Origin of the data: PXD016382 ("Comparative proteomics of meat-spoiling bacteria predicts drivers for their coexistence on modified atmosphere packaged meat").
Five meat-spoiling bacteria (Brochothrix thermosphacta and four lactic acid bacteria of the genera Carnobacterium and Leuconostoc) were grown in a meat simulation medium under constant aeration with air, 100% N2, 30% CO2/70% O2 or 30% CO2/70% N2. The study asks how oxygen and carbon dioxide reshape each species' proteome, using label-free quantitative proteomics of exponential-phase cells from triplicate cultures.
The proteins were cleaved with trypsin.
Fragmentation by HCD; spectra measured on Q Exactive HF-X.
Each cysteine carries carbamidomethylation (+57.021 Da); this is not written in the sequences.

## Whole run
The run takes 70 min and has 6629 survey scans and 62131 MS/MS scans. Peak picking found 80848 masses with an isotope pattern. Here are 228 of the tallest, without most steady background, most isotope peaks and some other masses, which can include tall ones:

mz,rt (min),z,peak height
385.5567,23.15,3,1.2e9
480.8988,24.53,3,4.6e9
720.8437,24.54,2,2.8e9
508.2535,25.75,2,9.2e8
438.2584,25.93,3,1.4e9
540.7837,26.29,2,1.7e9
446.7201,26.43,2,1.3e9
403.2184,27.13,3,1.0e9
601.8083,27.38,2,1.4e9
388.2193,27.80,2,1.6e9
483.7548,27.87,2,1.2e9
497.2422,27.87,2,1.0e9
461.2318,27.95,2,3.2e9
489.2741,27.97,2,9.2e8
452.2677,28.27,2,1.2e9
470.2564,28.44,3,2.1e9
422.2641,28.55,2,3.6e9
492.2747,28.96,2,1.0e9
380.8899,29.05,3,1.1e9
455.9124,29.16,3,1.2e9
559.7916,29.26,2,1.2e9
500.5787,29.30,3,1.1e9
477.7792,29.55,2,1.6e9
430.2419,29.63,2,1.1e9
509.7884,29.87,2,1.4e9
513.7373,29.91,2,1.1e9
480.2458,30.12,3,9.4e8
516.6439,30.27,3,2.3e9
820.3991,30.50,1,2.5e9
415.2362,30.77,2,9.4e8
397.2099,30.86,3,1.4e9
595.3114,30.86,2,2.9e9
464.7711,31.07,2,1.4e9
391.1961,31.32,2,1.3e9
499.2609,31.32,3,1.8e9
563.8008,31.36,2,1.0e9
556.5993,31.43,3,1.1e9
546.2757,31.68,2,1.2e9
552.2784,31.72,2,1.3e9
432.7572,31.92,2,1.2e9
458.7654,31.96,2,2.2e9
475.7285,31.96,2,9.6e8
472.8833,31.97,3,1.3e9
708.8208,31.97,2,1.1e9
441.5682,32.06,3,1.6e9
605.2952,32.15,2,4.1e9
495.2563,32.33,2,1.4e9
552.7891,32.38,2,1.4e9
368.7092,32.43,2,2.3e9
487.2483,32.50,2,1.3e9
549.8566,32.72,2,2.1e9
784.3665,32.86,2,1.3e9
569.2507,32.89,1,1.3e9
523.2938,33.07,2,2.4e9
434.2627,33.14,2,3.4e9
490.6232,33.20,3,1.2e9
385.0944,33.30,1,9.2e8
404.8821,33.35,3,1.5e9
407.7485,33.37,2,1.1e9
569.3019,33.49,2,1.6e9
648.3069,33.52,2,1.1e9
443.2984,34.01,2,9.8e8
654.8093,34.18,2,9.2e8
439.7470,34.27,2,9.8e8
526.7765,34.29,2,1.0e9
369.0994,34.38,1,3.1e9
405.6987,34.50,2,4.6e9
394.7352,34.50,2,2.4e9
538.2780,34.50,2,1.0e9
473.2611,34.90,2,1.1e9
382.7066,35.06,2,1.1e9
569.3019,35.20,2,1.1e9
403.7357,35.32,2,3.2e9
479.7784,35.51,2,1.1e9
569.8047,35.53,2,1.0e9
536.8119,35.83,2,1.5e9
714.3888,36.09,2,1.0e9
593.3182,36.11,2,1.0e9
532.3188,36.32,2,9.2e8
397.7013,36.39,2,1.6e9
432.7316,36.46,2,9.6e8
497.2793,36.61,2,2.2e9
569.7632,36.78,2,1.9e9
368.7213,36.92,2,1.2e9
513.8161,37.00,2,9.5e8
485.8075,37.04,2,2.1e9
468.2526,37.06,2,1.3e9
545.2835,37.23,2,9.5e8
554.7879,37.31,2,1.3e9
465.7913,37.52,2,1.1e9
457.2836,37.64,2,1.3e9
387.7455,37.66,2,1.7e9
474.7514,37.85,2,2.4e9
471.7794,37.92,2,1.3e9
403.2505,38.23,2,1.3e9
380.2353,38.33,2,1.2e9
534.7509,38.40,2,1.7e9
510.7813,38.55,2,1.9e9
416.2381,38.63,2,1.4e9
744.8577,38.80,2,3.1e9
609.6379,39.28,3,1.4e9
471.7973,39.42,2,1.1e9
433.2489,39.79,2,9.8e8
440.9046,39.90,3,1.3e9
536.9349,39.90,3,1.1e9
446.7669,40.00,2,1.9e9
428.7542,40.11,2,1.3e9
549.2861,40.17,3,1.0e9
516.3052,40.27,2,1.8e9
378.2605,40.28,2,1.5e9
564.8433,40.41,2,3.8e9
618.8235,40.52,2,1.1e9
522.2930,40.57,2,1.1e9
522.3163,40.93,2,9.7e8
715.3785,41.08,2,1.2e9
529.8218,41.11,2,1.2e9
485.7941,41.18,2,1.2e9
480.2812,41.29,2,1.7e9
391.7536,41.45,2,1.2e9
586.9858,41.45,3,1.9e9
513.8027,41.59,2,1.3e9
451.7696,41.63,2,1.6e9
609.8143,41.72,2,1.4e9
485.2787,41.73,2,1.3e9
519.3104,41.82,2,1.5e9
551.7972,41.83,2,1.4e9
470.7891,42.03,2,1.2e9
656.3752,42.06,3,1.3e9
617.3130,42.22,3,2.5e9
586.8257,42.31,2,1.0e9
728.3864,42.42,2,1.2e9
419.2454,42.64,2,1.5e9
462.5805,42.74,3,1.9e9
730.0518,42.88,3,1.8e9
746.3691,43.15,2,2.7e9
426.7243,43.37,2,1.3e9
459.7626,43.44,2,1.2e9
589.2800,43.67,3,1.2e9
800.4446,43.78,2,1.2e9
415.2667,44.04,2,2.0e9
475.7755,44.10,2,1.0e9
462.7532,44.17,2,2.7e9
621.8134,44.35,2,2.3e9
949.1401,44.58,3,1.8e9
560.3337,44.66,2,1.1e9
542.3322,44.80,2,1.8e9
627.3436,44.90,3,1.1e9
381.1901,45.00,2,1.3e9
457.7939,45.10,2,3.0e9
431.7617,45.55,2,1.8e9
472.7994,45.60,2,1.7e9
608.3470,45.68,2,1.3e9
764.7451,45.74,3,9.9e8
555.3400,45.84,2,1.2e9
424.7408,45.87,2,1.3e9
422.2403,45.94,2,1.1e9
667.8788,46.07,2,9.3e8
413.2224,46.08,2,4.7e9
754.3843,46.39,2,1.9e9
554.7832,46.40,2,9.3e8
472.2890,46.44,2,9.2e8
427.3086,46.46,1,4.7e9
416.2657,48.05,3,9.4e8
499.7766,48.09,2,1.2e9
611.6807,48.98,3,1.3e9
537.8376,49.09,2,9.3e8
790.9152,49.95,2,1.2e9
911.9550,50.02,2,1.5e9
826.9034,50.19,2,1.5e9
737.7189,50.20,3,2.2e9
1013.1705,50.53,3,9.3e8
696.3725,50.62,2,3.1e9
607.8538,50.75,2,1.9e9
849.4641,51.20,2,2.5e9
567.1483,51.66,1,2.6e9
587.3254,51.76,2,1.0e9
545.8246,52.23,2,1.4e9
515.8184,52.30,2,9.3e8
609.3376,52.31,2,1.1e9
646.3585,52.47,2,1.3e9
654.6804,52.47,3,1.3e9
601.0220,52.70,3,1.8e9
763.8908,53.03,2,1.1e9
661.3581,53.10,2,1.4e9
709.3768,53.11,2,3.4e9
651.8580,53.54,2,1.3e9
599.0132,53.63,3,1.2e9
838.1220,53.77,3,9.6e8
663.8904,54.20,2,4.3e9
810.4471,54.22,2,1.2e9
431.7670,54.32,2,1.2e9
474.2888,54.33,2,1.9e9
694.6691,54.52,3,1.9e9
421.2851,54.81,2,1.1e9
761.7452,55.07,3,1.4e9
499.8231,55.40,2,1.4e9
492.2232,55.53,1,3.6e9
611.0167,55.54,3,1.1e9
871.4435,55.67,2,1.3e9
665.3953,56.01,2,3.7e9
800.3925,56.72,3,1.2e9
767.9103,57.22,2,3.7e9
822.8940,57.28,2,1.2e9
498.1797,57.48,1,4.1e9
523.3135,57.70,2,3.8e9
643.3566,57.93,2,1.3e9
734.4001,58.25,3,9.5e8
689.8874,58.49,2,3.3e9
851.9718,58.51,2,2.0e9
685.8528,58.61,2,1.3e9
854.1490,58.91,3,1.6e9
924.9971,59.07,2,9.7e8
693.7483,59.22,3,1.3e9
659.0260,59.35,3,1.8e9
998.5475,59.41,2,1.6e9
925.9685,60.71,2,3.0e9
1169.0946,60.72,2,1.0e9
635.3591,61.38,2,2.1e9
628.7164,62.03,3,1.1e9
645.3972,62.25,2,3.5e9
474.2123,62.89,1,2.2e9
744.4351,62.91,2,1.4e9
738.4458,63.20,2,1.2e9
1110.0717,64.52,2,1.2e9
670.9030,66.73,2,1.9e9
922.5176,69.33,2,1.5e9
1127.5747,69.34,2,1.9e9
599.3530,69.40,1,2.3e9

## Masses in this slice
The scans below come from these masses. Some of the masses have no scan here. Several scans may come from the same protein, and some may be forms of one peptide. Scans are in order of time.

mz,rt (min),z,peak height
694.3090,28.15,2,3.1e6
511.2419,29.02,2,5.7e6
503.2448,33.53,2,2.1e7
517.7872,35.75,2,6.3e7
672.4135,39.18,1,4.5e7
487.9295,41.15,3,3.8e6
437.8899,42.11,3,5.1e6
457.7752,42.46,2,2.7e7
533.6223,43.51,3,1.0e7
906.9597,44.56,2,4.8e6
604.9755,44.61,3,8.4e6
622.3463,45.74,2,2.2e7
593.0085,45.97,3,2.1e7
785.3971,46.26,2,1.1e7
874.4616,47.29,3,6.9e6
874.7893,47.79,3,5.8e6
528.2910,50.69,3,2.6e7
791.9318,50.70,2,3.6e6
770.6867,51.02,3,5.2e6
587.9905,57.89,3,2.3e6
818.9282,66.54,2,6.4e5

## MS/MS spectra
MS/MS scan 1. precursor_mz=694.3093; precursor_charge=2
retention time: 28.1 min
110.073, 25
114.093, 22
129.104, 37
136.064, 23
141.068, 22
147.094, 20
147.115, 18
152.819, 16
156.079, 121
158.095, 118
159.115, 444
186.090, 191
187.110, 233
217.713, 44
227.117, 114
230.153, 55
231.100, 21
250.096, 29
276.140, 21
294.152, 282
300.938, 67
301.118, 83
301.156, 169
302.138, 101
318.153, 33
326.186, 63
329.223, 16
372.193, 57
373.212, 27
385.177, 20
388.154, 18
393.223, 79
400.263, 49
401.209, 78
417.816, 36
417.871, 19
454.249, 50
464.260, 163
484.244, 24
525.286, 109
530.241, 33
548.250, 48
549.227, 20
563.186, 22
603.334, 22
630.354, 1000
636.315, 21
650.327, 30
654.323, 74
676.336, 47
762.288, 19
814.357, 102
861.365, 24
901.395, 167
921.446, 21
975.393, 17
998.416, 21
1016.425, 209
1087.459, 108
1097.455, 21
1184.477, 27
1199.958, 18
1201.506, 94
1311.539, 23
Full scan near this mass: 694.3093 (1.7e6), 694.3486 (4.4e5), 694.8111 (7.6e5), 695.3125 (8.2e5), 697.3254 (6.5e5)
Best hit: SVNADSCEAQVAH
Posterior probability: 99%
Source protein: M20/M25/M40 family metallo-hydrolase (RAK27_06580, A0AAW9K1W3)
Fragment assignments:
mz,ion
110.073,imm. H
156.079,y1
158.095,NA-CO internal
159.115,a2
186.090,NA internal
187.110,b2
227.117,y2
301.118,NAD internal
301.156,b3
326.186,y3
372.193,b4
388.154,NADS internal
454.249,y4
525.286,y5
636.315,y6-H2O
654.323,y6
814.357,y7
901.395,y8
998.416,y9-H2O
1016.425,y9
1087.459,y10
1184.477,y11-NH3
1201.506,y11

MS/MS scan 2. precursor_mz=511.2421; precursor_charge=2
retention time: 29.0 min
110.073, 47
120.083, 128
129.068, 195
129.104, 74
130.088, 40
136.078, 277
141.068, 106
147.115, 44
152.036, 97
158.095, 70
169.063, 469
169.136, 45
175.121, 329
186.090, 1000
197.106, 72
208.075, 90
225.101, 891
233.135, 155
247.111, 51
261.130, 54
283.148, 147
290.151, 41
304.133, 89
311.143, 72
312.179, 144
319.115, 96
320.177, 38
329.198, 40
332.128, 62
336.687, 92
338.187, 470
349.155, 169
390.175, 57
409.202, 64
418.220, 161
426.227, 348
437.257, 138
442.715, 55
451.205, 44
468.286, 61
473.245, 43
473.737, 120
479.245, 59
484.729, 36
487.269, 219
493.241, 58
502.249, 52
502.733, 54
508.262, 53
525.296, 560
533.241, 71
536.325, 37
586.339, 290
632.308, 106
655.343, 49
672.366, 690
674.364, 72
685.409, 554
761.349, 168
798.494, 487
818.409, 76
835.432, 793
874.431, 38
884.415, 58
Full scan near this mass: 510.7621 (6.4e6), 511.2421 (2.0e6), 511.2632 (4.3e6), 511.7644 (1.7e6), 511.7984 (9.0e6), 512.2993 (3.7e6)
Best hit: M[Oxidation]LEVNEDR
Posterior probability: 90%
Source protein: M20/M25/M40 family metallo-hydrolase (RAK27_06580, A0AAW9K1W3)
Fragment assignments:
mz,ion
158.095,y1-NH3
175.121,y1
233.135,a2
261.130,b2
290.151,y2
390.175,b3
479.245,p-CH4SO^2
502.733,p-NH3^2
533.241,y4
632.308,y5
761.349,y6
874.431,y7
Looks chimeric with: SHIVVGTPGR, 2+, precursor 511.80. Ions: b2 225.101, y3 329.198, b3 338.187, b4 437.257, y5 487.269, b5 536.325, y6 586.339, y7 685.409, y8 798.494

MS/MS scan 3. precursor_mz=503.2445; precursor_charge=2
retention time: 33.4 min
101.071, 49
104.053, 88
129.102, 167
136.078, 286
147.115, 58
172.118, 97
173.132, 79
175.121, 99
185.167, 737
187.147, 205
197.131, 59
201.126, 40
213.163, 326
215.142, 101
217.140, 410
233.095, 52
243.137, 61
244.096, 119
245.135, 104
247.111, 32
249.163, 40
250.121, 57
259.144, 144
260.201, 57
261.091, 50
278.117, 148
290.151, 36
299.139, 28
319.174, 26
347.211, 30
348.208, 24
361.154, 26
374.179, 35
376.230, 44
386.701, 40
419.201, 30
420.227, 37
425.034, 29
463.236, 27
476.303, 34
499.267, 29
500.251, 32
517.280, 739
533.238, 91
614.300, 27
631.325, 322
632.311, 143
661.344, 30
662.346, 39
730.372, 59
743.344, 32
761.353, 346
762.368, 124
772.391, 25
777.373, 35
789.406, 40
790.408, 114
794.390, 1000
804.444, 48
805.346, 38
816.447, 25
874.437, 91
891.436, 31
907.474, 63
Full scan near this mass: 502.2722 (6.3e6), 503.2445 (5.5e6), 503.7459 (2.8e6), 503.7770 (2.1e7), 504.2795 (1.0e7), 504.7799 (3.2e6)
Compared with scan 2, the neutral mass is about 16.00 Da lighter. The peaks in common include that scan's y1, y2, y4, y5, y6 and y7. Shifted by that mass: scan 2's b2 to 245.135, b3 to 374.179.
Best hit: MLEVNEDR
Posterior probability: 99%
Source protein: M20/M25/M40 family metallo-hydrolase (RAK27_06580, A0AAW9K1W3)
Fragment assignments:
mz,ion
104.053,imm. M
175.121,y1
217.140,a2
245.135,b2
290.151,y2
374.179,b3
533.238,y4
614.300,y5-H2O
632.311,y5
743.344,y6-H2O
761.353,y6
874.437,y7

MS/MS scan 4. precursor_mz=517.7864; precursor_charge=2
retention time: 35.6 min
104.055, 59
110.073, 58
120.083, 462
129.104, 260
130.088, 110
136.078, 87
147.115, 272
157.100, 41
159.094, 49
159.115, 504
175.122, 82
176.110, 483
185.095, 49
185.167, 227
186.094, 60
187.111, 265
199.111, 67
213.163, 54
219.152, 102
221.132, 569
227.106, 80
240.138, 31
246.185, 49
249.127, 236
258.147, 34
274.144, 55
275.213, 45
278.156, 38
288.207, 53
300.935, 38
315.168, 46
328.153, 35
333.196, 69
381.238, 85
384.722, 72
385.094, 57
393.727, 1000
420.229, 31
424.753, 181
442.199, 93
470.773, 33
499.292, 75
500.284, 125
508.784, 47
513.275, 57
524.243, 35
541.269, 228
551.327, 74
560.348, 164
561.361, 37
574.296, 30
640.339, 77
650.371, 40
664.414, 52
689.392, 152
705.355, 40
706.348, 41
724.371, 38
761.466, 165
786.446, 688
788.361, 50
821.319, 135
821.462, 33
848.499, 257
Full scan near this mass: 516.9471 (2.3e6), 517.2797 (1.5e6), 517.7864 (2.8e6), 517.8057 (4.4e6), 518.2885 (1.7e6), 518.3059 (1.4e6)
Best hit: FTPETNVVK
Posterior probability: 99%
Source protein: M20/M25/M40 family metallo-hydrolase (RAK27_06580, A0AAW9K1W3)
Fragment assignments:
mz,ion
120.083,imm. F
129.104,y1-H2O
130.088,y1-NH3
147.115,y1
199.111,TP internal
221.132,a2
227.106,PE internal
246.185,y2
249.127,b2
315.168,TNV internal
328.153,TPE internal
384.722,y7-H2O^2
393.727,y7^2
442.199,PETN internal
508.784,p-H2O^2
541.269,PETNV internal
560.348,y5
640.339,PETNVV internal
689.392,y6
786.446,y7

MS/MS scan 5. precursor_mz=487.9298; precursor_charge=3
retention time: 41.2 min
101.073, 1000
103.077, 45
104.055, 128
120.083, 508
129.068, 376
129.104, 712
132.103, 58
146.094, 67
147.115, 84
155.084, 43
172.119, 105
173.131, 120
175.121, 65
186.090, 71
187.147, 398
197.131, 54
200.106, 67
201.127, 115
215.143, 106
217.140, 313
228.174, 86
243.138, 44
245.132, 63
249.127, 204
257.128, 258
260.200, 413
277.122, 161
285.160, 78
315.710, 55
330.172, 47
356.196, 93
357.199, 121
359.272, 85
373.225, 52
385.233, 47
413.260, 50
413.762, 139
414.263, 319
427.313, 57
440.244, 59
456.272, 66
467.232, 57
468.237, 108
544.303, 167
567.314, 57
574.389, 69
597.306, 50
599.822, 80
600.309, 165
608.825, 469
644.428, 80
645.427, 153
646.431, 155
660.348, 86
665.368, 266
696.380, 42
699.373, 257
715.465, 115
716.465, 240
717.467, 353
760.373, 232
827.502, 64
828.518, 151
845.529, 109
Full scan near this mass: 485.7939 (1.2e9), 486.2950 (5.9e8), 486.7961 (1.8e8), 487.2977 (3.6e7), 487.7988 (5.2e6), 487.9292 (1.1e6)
Best hit: MLEVNEDRLVSR isolated at M+1
Posterior probability: 95%
Source protein: M20/M25/M40 family metallo-hydrolase (RAK27_06580, A0AAW9K1W3)
Fragment assignments:
mz,ion
104.055,imm. M
175.121,y1
217.140,a2
245.132,b2
315.710,y5^2
373.225,y6^2
544.303,y9^2
599.822,y10-H2O^2
608.825,y10^2
665.368,y11^2

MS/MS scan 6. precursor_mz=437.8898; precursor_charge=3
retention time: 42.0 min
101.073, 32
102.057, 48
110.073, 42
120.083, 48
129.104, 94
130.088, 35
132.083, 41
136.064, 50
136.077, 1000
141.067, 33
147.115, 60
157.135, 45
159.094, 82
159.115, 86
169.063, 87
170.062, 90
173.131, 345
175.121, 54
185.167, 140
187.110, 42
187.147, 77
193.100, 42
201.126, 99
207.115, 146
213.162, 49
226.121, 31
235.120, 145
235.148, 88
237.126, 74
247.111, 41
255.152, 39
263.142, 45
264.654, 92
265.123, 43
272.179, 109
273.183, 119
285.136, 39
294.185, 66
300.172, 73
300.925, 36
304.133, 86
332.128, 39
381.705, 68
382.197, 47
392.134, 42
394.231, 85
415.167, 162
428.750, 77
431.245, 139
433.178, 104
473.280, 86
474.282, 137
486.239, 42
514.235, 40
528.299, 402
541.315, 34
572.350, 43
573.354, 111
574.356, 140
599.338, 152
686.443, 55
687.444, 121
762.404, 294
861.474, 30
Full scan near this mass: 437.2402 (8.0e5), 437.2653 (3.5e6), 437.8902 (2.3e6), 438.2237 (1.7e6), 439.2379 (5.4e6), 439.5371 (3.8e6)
Best hit: EGYTVYAPHFK
Posterior probability: 99%
Source protein: Alpha/beta fold hydrolase (RAK27_00835, A0AAW9JUP3)
Fragment assignments:
mz,ion
102.057,a1
110.073,imm. H
120.083,imm. F
129.104,y1-H2O
130.088,y1-NH3
136.077,imm. Y
147.115,y1
169.063,b2-H2O
173.131,TV-CO internal
201.126,TV internal
235.120,PH internal
235.148,VY-CO internal
237.126,YT-CO internal
247.111,YT-H2O internal
263.142,VY internal
264.654,y4^2
265.123,YT internal
285.136,HF internal
294.185,y2
300.172,y5^2
332.128,b3-H2O
381.705,y6^2
431.245,y3
433.178,b4-H2O
528.299,y4
599.338,y5
762.404,y6
861.474,y7

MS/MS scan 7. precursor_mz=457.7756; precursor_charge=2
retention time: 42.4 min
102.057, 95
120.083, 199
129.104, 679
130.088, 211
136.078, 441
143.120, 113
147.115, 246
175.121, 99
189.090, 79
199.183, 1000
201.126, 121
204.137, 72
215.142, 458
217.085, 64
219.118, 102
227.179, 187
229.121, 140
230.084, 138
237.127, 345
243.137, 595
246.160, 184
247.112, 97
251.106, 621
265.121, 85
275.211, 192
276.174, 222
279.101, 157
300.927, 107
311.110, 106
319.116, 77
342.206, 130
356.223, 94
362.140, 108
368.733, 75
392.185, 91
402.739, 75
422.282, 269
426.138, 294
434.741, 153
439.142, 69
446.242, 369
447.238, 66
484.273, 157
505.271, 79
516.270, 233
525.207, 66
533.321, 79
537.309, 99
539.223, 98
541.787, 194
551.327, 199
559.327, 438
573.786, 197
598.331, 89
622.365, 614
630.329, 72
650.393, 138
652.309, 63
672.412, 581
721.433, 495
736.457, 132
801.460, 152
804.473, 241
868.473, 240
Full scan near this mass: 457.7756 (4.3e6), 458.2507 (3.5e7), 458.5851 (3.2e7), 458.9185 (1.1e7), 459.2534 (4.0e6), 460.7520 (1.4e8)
Best hit: LEIIAEAR
Posterior probability: 99%
Source protein: M20/M25/M40 family metallo-hydrolase (RAK27_06580, A0AAW9K1W3)
Fragment assignments:
mz,ion
102.057,imm. E
175.121,y1
215.142,a2
243.137,b2
246.160,y2
356.223,b3
446.242,y4
559.327,y5
672.412,y6
801.460,y7
Looks chimeric with: IIDYM[Oxidation]VAEFKK, 3+, precursor 458.25. Ions: y1 147.115, b2 227.179, y2 275.211, b3 342.206, y3 422.282, b4 505.271, y4 551.327, y5 622.365, b5 652.309, y6 721.433, y7 868.473

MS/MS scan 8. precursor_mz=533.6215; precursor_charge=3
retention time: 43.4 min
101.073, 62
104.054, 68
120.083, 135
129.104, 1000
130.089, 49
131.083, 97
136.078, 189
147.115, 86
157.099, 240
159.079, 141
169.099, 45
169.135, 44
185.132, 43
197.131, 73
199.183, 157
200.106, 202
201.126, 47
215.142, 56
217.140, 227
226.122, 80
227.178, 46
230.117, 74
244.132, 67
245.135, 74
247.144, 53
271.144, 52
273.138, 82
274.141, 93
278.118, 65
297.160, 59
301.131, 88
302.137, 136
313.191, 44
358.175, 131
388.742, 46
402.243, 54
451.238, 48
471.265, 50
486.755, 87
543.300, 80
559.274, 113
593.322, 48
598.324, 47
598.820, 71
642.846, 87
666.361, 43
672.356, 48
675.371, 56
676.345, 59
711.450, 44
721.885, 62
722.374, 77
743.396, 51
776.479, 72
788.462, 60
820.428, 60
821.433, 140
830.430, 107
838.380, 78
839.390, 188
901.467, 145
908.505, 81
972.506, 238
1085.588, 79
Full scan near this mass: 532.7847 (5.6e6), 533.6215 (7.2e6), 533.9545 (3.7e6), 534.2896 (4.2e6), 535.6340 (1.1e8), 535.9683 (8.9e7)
Best hit: GVSAAQIAASAIHQM[Oxidation]K
Posterior probability: 99%
Source protein: M20/M25/M40 family metallo-hydrolase (RAK27_06580, A0AAW9K1W3)
Fragment assignments:
mz,ion
101.073,imm. Q
104.054,imm. M
129.104,a2
130.089,y1-NH3
131.083,SA-CO internal
147.115,y1
157.099,b2
159.079,SA internal
185.132,IA internal
200.106,AQ internal
226.122,b3-H2O
230.117,SAA internal
244.132,b3
271.144,AAQ internal
297.160,b4-H2O
313.191,AQI internal
358.175,SAAQ internal
451.238,y8^2
486.755,y9^2
543.300,y10^2
559.274,y4
598.324,y11-H2O^2
598.820,y11-NH3^2
642.846,y12^2
672.356,y5
721.885,y14^2
743.396,y6
830.430,y7
901.467,y8
908.505,y9-CH4SO
972.506,y9
1085.588,y10

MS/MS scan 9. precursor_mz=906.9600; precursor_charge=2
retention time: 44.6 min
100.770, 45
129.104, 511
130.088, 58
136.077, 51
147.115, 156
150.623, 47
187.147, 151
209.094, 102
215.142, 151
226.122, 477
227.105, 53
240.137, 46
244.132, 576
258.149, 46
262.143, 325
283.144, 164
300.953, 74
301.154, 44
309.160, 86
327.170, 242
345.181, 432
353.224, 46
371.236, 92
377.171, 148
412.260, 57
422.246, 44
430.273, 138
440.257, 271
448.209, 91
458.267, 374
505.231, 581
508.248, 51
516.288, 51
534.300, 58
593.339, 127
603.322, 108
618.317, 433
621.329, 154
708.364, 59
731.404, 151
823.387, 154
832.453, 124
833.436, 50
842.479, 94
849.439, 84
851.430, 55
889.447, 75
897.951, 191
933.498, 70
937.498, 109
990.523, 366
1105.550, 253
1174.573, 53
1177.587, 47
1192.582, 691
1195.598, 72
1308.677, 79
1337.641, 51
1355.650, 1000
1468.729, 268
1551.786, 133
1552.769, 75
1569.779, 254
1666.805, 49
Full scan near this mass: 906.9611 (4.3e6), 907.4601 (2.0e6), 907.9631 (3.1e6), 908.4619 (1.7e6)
Best hit: DKTIYSDGTTILGADDK
Posterior probability: 99%
Source protein: M20/M25/M40 family metallo-hydrolase (RAK27_06580, A0AAW9K1W3)
Fragment assignments:
mz,ion
129.104,y1-H2O
130.088,y1-NH3
136.077,imm. Y
147.115,y1
187.147,TI-CO internal
215.142,TI internal
226.122,b2-H2O
227.105,b2-NH3
244.132,b2
262.143,y2
327.170,b3-H2O
345.181,b3
377.171,y3
430.273,a4
440.257,b4-H2O
448.209,y4
458.267,b4
505.231,y5
593.339,a5
603.322,b5-H2O
618.317,y6
621.329,b5
708.364,b6
731.404,y7
823.387,b7
832.453,y8
849.439,y16^2
897.951,p-H2O^2
933.498,y9
990.523,y10
1105.550,y11
1174.573,y12-H2O
1177.587,b11-H2O
1192.582,y12
1195.598,b11
1308.677,b12
1337.641,y13-H2O
1355.650,y13
1468.729,y14
1551.786,b15
1552.769,y15-NH3
1569.779,y15
1666.805,b16

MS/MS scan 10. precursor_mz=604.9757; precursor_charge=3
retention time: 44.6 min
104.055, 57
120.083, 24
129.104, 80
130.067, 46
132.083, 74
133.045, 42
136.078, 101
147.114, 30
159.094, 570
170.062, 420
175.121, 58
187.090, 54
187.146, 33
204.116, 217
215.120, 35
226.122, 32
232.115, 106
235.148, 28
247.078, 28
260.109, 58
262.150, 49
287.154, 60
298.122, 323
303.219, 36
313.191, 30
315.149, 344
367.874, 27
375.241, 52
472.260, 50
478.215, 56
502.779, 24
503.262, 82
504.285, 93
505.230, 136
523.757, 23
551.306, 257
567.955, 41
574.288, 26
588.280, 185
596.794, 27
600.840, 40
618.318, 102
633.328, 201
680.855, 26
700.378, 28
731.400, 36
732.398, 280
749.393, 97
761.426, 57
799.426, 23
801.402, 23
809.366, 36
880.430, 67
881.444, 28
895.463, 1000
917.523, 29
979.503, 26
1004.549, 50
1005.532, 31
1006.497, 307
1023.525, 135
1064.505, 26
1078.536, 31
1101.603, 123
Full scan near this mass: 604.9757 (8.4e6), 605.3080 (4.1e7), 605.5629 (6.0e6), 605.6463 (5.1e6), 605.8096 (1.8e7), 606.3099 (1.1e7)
Same neutral mass as scan 9, at another charge and at about the same time. Shared peaks include that scan's y1, y5, y6 and y7.
Best hit: DKTIYSDGTTILGADDK
Posterior probability: 90%
Source protein: M20/M25/M40 family metallo-hydrolase (RAK27_06580, A0AAW9K1W3)
Fragment assignments:
mz,ion
129.104,y1-H2O
136.078,imm. Y
147.114,y1
226.122,b2-H2O
505.230,y5
588.280,y12-NH3^2
596.794,y12^2
618.318,y6
731.400,y7
1064.505,b10-H2O
Looks chimeric with: WQYVEEISR, 2+, precursor 605.31. Ions: y1 175.121, b2 315.149, y3 375.241, b3 478.215, y4 504.285, y5 633.328, y6 732.398, y7 895.463, y8 1023.525

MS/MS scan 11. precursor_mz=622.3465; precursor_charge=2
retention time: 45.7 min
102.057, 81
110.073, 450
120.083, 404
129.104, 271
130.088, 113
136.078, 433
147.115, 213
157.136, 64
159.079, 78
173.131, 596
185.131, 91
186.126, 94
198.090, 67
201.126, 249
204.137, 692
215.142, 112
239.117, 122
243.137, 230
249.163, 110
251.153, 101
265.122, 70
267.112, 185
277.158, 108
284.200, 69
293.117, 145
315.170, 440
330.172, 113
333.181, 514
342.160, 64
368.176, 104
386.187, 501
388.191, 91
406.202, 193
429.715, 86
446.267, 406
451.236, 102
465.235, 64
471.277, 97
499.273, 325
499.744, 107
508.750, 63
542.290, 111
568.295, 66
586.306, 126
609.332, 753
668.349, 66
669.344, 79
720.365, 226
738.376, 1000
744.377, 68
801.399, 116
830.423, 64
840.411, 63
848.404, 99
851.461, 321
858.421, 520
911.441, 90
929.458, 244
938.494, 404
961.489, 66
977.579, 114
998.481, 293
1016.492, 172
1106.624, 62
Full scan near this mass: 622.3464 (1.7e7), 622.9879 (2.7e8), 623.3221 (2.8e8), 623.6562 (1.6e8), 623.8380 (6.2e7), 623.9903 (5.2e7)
Best hit: HEALIQEYLK
Posterior probability: 90%
Source protein: M20/M25/M40 family metallo-hydrolase (RAK27_06580, A0AAW9K1W3)
Fragment assignments:
mz,ion
102.057,imm. E
110.073,imm. H
129.104,y1-H2O
130.088,y1-NH3
136.078,imm. Y
147.115,y1
239.117,a2
267.112,b2
451.236,b4
977.579,y8
1106.624,y9
Looks chimeric with: FTHISTGGGASLEYLEGK, 3+, precursor 622.99. Ions: y2 204.137, y3 333.181, b3 386.187, y4 446.267, b4 499.273, b5 586.306, y5 609.332, y6 738.376, b7 744.377, b8 801.399, y7 851.461, b9 858.421, b10 929.458, y8 938.494, b11 1016.492

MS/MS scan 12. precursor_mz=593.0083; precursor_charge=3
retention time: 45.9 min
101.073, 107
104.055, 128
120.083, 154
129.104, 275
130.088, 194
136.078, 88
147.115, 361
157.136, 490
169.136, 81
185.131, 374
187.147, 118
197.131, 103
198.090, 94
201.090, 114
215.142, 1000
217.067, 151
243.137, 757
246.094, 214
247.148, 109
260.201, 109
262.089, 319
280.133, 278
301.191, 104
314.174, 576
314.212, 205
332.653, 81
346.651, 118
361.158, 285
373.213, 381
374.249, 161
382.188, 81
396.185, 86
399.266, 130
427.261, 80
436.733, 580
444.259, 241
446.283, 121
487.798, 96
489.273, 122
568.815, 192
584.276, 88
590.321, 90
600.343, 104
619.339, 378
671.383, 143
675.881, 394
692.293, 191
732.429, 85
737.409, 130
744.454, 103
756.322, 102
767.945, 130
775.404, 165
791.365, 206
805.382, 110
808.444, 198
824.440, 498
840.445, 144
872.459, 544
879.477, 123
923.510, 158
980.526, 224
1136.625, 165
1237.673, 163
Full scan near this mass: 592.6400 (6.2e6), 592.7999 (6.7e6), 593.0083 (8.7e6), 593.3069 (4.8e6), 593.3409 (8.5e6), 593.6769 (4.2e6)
Best hit: IEAILTGVTAHAGVAPEK
Posterior probability: 99%
Source protein: M20/M25/M40 family metallo-hydrolase (RAK27_06580, A0AAW9K1W3)
Fragment assignments:
mz,ion
129.104,y1-H2O
130.088,y1-NH3
147.115,y1
157.136,AI-CO internal
185.131,AI internal
201.090,EA internal
215.142,a2
243.137,b2
314.174,b3
373.213,y3
399.266,a4
427.261,b4
568.815,y12^2
600.343,y6
619.339,y13^2
671.383,y7
675.881,y14^2
732.429,y15^2
767.945,y16^2
808.444,y8
879.477,y9
980.526,y10
1136.625,y12
1237.673,y13
Looks chimeric with: M[Oxidation]NVSYQWLK, 2+, precursor 592.80. Ions: y2 260.201, b2 262.089, b3 361.158, y3 446.283, y5 737.409, y6 824.440, y7 923.510

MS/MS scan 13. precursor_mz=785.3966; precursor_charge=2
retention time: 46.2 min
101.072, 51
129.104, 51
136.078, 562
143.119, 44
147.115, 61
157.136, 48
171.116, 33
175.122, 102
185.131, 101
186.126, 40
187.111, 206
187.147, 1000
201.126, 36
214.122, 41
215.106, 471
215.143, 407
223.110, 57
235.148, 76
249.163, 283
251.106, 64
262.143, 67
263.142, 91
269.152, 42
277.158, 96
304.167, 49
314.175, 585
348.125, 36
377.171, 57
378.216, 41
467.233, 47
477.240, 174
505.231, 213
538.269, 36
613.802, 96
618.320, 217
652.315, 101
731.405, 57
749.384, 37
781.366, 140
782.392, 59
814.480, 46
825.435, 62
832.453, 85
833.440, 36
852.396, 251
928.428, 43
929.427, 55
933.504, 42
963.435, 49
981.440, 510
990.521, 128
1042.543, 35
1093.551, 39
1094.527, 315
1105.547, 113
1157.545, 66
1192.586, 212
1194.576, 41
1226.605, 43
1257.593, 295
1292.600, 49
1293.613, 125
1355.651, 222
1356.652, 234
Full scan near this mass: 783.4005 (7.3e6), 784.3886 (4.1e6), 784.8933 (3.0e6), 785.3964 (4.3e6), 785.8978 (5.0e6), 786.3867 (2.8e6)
Compared with scan 10, the neutral mass is about 243.13 Da lighter. Shared peaks include that scan's y1, y5, y6 and y7.
Best hit: TIYSDGTTILGADDK
Posterior probability: 99%
Source protein: M20/M25/M40 family metallo-hydrolase (RAK27_06580, A0AAW9K1W3)
Fragment assignments:
mz,ion
129.104,y1-H2O
136.078,imm. Y
147.115,y1
187.147,a2
215.143,b2
262.143,y2
377.171,y3
505.231,y5
618.320,y6
731.405,y7
832.453,y8
933.504,y9
990.521,y10
1105.547,y11
1192.586,y12
1355.651,y13
1356.652,y13 isotope
Looks chimeric with: DVVYIEAENAYER, 2+, precursor 785.89. Ions: y1 175.122, b2 215.106, y2 304.167, b3 314.175, y3 467.233, b4 477.240, y4 538.269, y5 652.315, y7 852.396, y8 981.440, y9 1094.527, y10 1257.593

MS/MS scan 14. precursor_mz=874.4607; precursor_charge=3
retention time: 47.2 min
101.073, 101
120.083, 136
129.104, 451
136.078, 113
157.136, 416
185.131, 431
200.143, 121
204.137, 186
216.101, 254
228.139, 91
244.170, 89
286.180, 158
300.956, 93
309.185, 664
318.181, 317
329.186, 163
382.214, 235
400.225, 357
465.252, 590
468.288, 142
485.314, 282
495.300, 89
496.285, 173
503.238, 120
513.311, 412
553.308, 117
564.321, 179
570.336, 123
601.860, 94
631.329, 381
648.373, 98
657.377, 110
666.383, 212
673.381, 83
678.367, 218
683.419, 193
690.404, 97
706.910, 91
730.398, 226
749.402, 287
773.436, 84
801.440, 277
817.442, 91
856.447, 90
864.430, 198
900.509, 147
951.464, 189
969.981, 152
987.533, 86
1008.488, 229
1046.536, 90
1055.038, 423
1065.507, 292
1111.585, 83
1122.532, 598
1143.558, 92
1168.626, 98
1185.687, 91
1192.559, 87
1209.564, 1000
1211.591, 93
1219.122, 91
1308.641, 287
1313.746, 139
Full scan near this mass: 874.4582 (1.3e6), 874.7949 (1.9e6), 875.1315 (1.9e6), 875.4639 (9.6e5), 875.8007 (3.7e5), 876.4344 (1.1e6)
Best hit: ALTNIGIKPNYQVSGGGSDANVFNGK
Posterior probability: 99%
Source protein: M20/M25/M40 family metallo-hydrolase (RAK27_06580, A0AAW9K1W3)
Fragment assignments:
mz,ion
101.073,imm. Q
120.083,imm. F
129.104,y1-H2O
136.078,imm. Y
157.136,a2
185.131,b2
200.143,NI-CO internal
204.137,y2
216.101,TN internal
228.139,NI internal
286.180,b3
318.181,y3
329.186,LTN internal
382.214,b4-H2O
400.225,b4
465.252,y4
485.314,a5
495.300,b5-H2O
496.285,b5-NH3
513.311,b5
553.308,b6-NH3
564.321,y5
570.336,b6
648.373,b12-H2O^2
657.377,b12^2
666.383,b7-NH3
678.367,y6
683.419,b7
706.910,b13^2
749.402,y7
864.430,y8
951.464,y9
969.981,y19^2
1008.488,y10
1046.536,y21-NH3^2
1055.038,y21^2
1065.507,y11
1111.585,y22^2
1122.532,y12
1185.687,b11
1209.564,y13
1219.122,y24^2
1308.641,y14
1313.746,b12

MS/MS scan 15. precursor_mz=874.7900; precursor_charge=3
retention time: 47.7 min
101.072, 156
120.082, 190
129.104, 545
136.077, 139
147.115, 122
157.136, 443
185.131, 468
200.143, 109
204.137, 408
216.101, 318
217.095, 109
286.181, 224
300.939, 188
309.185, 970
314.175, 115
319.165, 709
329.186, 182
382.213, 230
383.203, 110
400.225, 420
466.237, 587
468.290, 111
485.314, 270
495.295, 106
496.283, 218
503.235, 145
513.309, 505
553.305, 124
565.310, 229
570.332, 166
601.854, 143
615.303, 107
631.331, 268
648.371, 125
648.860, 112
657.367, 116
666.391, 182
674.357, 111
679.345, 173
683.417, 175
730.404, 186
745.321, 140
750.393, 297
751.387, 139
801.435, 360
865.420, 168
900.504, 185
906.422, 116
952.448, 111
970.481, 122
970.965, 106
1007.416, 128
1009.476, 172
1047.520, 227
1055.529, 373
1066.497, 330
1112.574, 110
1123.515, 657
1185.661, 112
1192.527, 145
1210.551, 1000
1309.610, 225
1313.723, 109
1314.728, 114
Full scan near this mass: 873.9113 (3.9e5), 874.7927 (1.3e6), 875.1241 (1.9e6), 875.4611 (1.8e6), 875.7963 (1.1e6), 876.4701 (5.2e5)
Compared with scan 14, this peptide measures about 0.99 Da heavier. Recurring here: that scan's b4, b5, b6, b7, b11, b12, b12^2 and y2. Shifted by that mass: scan 14's y3 to 319.165, y4 to 466.237, y5 to 565.310, y6 to 679.345, y7 to 750.393.
Best hit: ALTNIGIKPNYQVSGGGSDANVFN[Deamidated]GK
Posterior probability: 99%
Source protein: M20/M25/M40 family metallo-hydrolase (RAK27_06580, A0AAW9K1W3)
Fragment assignments:
mz,ion
101.072,imm. Q
120.082,imm. F
129.104,y1-H2O
136.077,imm. Y
147.115,y1
157.136,a2
185.131,b2
204.137,y2
216.101,TN internal
286.181,b3
319.165,y3
329.186,LTN internal
382.213,b4-H2O
383.203,b4-NH3
400.225,b4
466.237,y4
485.314,a5
495.295,b5-H2O
496.283,b5-NH3
503.235,PNYQ internal
513.309,b5
553.305,b6-NH3
565.310,y5
570.332,b6
648.371,b12-H2O^2
648.860,b12-NH3^2
657.367,b12^2
666.391,b7-NH3
679.345,y6
683.417,b7
750.393,y7
865.420,y8
906.422,y18^2
952.448,y9
970.481,y19^2
1009.476,y10
1055.529,y21^2
1066.497,y11
1123.515,y12
1185.661,b11
1192.527,y13-H2O
1210.551,y13
1309.610,y14
1313.723,b12
1314.728,b12 isotope

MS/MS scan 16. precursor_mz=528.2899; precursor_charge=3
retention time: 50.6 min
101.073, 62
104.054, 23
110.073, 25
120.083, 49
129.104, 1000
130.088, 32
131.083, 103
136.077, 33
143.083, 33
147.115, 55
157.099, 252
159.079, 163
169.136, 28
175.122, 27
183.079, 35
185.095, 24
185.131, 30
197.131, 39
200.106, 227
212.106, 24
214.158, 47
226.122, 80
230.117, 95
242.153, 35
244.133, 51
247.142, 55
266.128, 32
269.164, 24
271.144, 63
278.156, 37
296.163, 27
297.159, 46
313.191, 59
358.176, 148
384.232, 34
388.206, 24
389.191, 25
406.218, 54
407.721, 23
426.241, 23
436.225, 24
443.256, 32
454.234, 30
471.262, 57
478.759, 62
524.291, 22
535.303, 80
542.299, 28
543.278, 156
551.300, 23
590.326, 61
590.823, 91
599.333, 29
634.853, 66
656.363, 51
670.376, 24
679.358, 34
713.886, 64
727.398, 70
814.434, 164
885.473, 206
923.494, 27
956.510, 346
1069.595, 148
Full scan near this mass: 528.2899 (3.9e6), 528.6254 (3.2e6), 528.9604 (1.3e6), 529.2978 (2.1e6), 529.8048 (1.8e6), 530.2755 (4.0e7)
Relative to scan 8, the neutral mass is about 15.99 Da lighter. Recurring here: scan 8's b2, b3 and y1. Moved by the same mass: that scan's y4 to 543.278, y5 to 656.363, y6 to 727.398, y7 to 814.434, y8 to 885.473.
Best hit: GVSAAQIAASAIHQMK
Posterior probability: 99%
Source protein: M20/M25/M40 family metallo-hydrolase (RAK27_06580, A0AAW9K1W3)
Fragment assignments:
mz,ion
101.073,imm. Q
104.054,imm. M
110.073,imm. H
129.104,a2
130.088,y1-NH3
131.083,SA-CO internal
143.083,AA internal
147.115,y1
157.099,b2
159.079,SA internal
185.131,IA internal
200.106,AQ internal
212.106,SAA-H2O internal
214.158,QI-CO internal
226.122,b3-H2O
230.117,SAA internal
242.153,QI internal
244.133,b3
266.128,HQ internal
271.144,AAQ internal
278.156,y2
297.159,b4-H2O
313.191,AQI internal
358.176,SAAQ internal
384.232,AAQI internal
388.206,y3-H2O
389.191,y3-NH3
406.218,y3
407.721,y7^2
478.759,y9^2
535.303,y10^2
543.278,y4
590.326,y11-H2O^2
590.823,y11-NH3^2
599.333,y11^2
634.853,y12^2
656.363,y5
670.376,y13^2
713.886,y14^2
727.398,y6
814.434,y7
885.473,y8
956.510,y9
1069.595,y10

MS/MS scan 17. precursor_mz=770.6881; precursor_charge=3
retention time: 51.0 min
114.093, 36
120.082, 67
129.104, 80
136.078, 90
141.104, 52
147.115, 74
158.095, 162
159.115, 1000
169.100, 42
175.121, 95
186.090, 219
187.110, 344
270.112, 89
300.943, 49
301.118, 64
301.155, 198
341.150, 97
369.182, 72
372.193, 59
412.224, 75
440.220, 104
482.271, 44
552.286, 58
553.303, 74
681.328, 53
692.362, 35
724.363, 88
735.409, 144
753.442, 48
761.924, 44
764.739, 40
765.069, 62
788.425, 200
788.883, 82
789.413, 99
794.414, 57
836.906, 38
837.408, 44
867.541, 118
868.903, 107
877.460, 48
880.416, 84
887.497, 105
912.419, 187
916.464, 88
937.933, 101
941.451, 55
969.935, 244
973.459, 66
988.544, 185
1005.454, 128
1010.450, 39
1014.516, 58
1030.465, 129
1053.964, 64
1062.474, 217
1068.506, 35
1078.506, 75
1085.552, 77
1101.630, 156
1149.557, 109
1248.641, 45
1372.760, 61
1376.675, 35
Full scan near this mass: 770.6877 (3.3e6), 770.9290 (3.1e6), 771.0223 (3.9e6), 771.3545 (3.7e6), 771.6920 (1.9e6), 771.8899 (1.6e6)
Compared with scan 1, this peptide measures about 922.44 Da heavier. The peaks in common include scan 1's b2, b3 and b4. Shifted by that mass: that scan's y1 to 1078.506 (y8 here), y2 to 1149.557 (y9 here), y4 to 1376.675 (y11 here).
Best hit: SVNADSCEAQVAHM[Oxidation]IETFER
Posterior probability: 99%
Source protein: M20/M25/M40 family metallo-hydrolase (RAK27_06580, A0AAW9K1W3)
Fragment assignments:
mz,ion
120.082,imm. F
158.095,y1-NH3
159.115,a2
169.100,b2-H2O
175.121,y1
186.090,NA internal
187.110,b2
301.118,NAD internal
301.155,b3
372.193,b4
552.286,y4
681.328,y5
692.362,y12-CH4SO^2
724.363,y12^2
788.883,y13^2
794.414,y6
836.906,y14-CH4SO^2
837.408,y14-CH4SO^2 isotope
868.903,y14^2
880.416,y15-CH4SO^2
912.419,y15^2
937.933,y16-CH4SO^2
941.451,y7
969.935,y16^2
973.459,y17-CH4SO^2
1005.454,y17^2
1014.516,y8-CH4SO
1053.964,y18-NH3^2
1062.474,y18^2
1078.506,y8
1085.552,y9-CH4SO
1149.557,y9
1376.675,y11

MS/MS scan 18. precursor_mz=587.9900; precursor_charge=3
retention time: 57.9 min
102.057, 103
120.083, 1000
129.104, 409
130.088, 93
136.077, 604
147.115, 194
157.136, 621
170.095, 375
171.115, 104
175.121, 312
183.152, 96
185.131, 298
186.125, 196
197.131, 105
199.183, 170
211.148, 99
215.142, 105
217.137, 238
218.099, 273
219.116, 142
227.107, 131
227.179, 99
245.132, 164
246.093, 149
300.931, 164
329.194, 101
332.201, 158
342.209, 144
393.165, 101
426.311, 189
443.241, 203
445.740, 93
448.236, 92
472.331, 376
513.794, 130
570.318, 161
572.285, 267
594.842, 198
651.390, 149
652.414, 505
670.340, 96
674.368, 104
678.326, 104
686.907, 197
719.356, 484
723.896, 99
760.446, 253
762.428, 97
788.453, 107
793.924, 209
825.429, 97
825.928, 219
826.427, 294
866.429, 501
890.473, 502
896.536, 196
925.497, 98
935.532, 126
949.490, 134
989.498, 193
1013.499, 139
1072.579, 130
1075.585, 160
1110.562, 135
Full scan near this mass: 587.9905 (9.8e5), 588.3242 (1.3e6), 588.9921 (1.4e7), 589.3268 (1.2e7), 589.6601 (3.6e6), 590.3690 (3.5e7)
Best hit: KIALPEPFFFENGPR
Posterior probability: 99%
Source protein: Alpha/beta fold hydrolase (RAK27_00835, A0AAW9JUP3)
Fragment assignments:
mz,ion
102.057,imm. E
120.083,imm. F
175.121,y1
329.194,y3
426.311,b4
443.241,y4
513.794,b9-NH3^2
572.285,y5
652.414,b6
719.356,y6
866.429,y7
896.536,b8
1013.499,y8
1110.562,y9

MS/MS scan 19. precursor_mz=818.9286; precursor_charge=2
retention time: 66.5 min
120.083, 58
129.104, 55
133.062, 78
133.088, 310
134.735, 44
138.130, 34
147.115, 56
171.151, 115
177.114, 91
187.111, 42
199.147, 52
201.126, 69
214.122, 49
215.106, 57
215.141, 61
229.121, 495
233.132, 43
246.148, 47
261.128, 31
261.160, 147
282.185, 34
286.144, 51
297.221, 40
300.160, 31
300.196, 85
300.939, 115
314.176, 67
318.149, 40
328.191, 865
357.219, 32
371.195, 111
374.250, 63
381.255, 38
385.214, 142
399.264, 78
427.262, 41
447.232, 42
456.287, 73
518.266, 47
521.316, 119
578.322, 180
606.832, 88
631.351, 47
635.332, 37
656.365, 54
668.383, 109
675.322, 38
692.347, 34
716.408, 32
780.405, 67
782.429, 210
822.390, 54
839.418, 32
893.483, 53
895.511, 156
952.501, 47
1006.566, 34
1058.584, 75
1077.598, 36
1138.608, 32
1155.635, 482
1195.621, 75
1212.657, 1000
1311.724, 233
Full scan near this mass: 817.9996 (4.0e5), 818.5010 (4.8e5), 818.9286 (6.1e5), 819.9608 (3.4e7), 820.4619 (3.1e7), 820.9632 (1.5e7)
Best hit: AAAMAYQIVEEITLN
Posterior probability: 90%
Source protein: M20/M25/M40 family metallo-hydrolase (RAK27_06580, A0AAW9K1W3)
Fragment assignments:
mz,ion
133.062,y1
214.122,b3
229.121,y2-NH3
246.148,y2
1058.584,y9

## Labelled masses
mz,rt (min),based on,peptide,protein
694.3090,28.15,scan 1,SVNADSCEAQVAH,M20/M25/M40 family metallo-hydrolase (A0AAW9K1W3)
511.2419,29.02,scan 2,M[Oxidation]LEVNEDR,M20/M25/M40 family metallo-hydrolase (A0AAW9K1W3)
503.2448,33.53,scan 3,MLEVNEDR,M20/M25/M40 family metallo-hydrolase (A0AAW9K1W3)
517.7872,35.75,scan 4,FTPETNVVK,M20/M25/M40 family metallo-hydrolase (A0AAW9K1W3)
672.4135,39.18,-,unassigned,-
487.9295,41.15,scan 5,MLEVNEDRLVSR isolated at M+1,M20/M25/M40 family metallo-hydrolase (A0AAW9K1W3)
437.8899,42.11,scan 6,EGYTVYAPHFK,Alpha/beta fold hydrolase (A0AAW9JUP3)
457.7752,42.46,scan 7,LEIIAEAR,M20/M25/M40 family metallo-hydrolase (A0AAW9K1W3)
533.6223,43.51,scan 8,GVSAAQIAASAIHQM[Oxidation]K,M20/M25/M40 family metallo-hydrolase (A0AAW9K1W3)
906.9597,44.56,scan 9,DKTIYSDGTTILGADDK,M20/M25/M40 family metallo-hydrolase (A0AAW9K1W3)
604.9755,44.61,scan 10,DKTIYSDGTTILGADDK,M20/M25/M40 family metallo-hydrolase (A0AAW9K1W3)
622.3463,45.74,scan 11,HEALIQEYLK,M20/M25/M40 family metallo-hydrolase (A0AAW9K1W3)
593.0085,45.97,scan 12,IEAILTGVTAHAGVAPEK,M20/M25/M40 family metallo-hydrolase (A0AAW9K1W3)
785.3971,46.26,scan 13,TIYSDGTTILGADDK,M20/M25/M40 family metallo-hydrolase (A0AAW9K1W3)
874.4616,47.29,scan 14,ALTNIGIKPNYQVSGGGSDANVFNGK,M20/M25/M40 family metallo-hydrolase (A0AAW9K1W3)
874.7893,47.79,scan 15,ALTNIGIKPNYQVSGGGSDANVFN[Deamidated]GK,M20/M25/M40 family metallo-hydrolase (A0AAW9K1W3)
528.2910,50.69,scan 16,GVSAAQIAASAIHQMK,M20/M25/M40 family metallo-hydrolase (A0AAW9K1W3)
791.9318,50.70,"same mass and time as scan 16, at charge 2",GVSAAQIAASAIHQMK,M20/M25/M40 family metallo-hydrolase (A0AAW9K1W3)
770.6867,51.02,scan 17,SVNADSCEAQVAHM[Oxidation]IETFER,M20/M25/M40 family metallo-hydrolase (A0AAW9K1W3)
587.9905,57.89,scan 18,KIALPEPFFFENGPR,Alpha/beta fold hydrolase (A0AAW9JUP3)
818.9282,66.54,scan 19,AAAMAYQIVEEITLN,M20/M25/M40 family metallo-hydrolase (A0AAW9K1W3)

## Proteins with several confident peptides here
- Scans 1, 2, 3, 4, 5, 7, 8, 9, 10, 11, 12, 13, 14, 15, 16, 17 and 19: 13 peptides of M20/M25/M40 family metallo-hydrolase (RAK27_06580, A0AAW9K1W3). These scans cover residues 1-12, 25-34, 94-110, 183-216, 244-271, 293-301, 306-331 and 360-374 of its 374 residues.
- Scans 6 and 18: 2 peptides of Alpha/beta fold hydrolase (RAK27_00835, A0AAW9JUP3). These scans cover residues 3-17 and 42-52 of its 251 residues.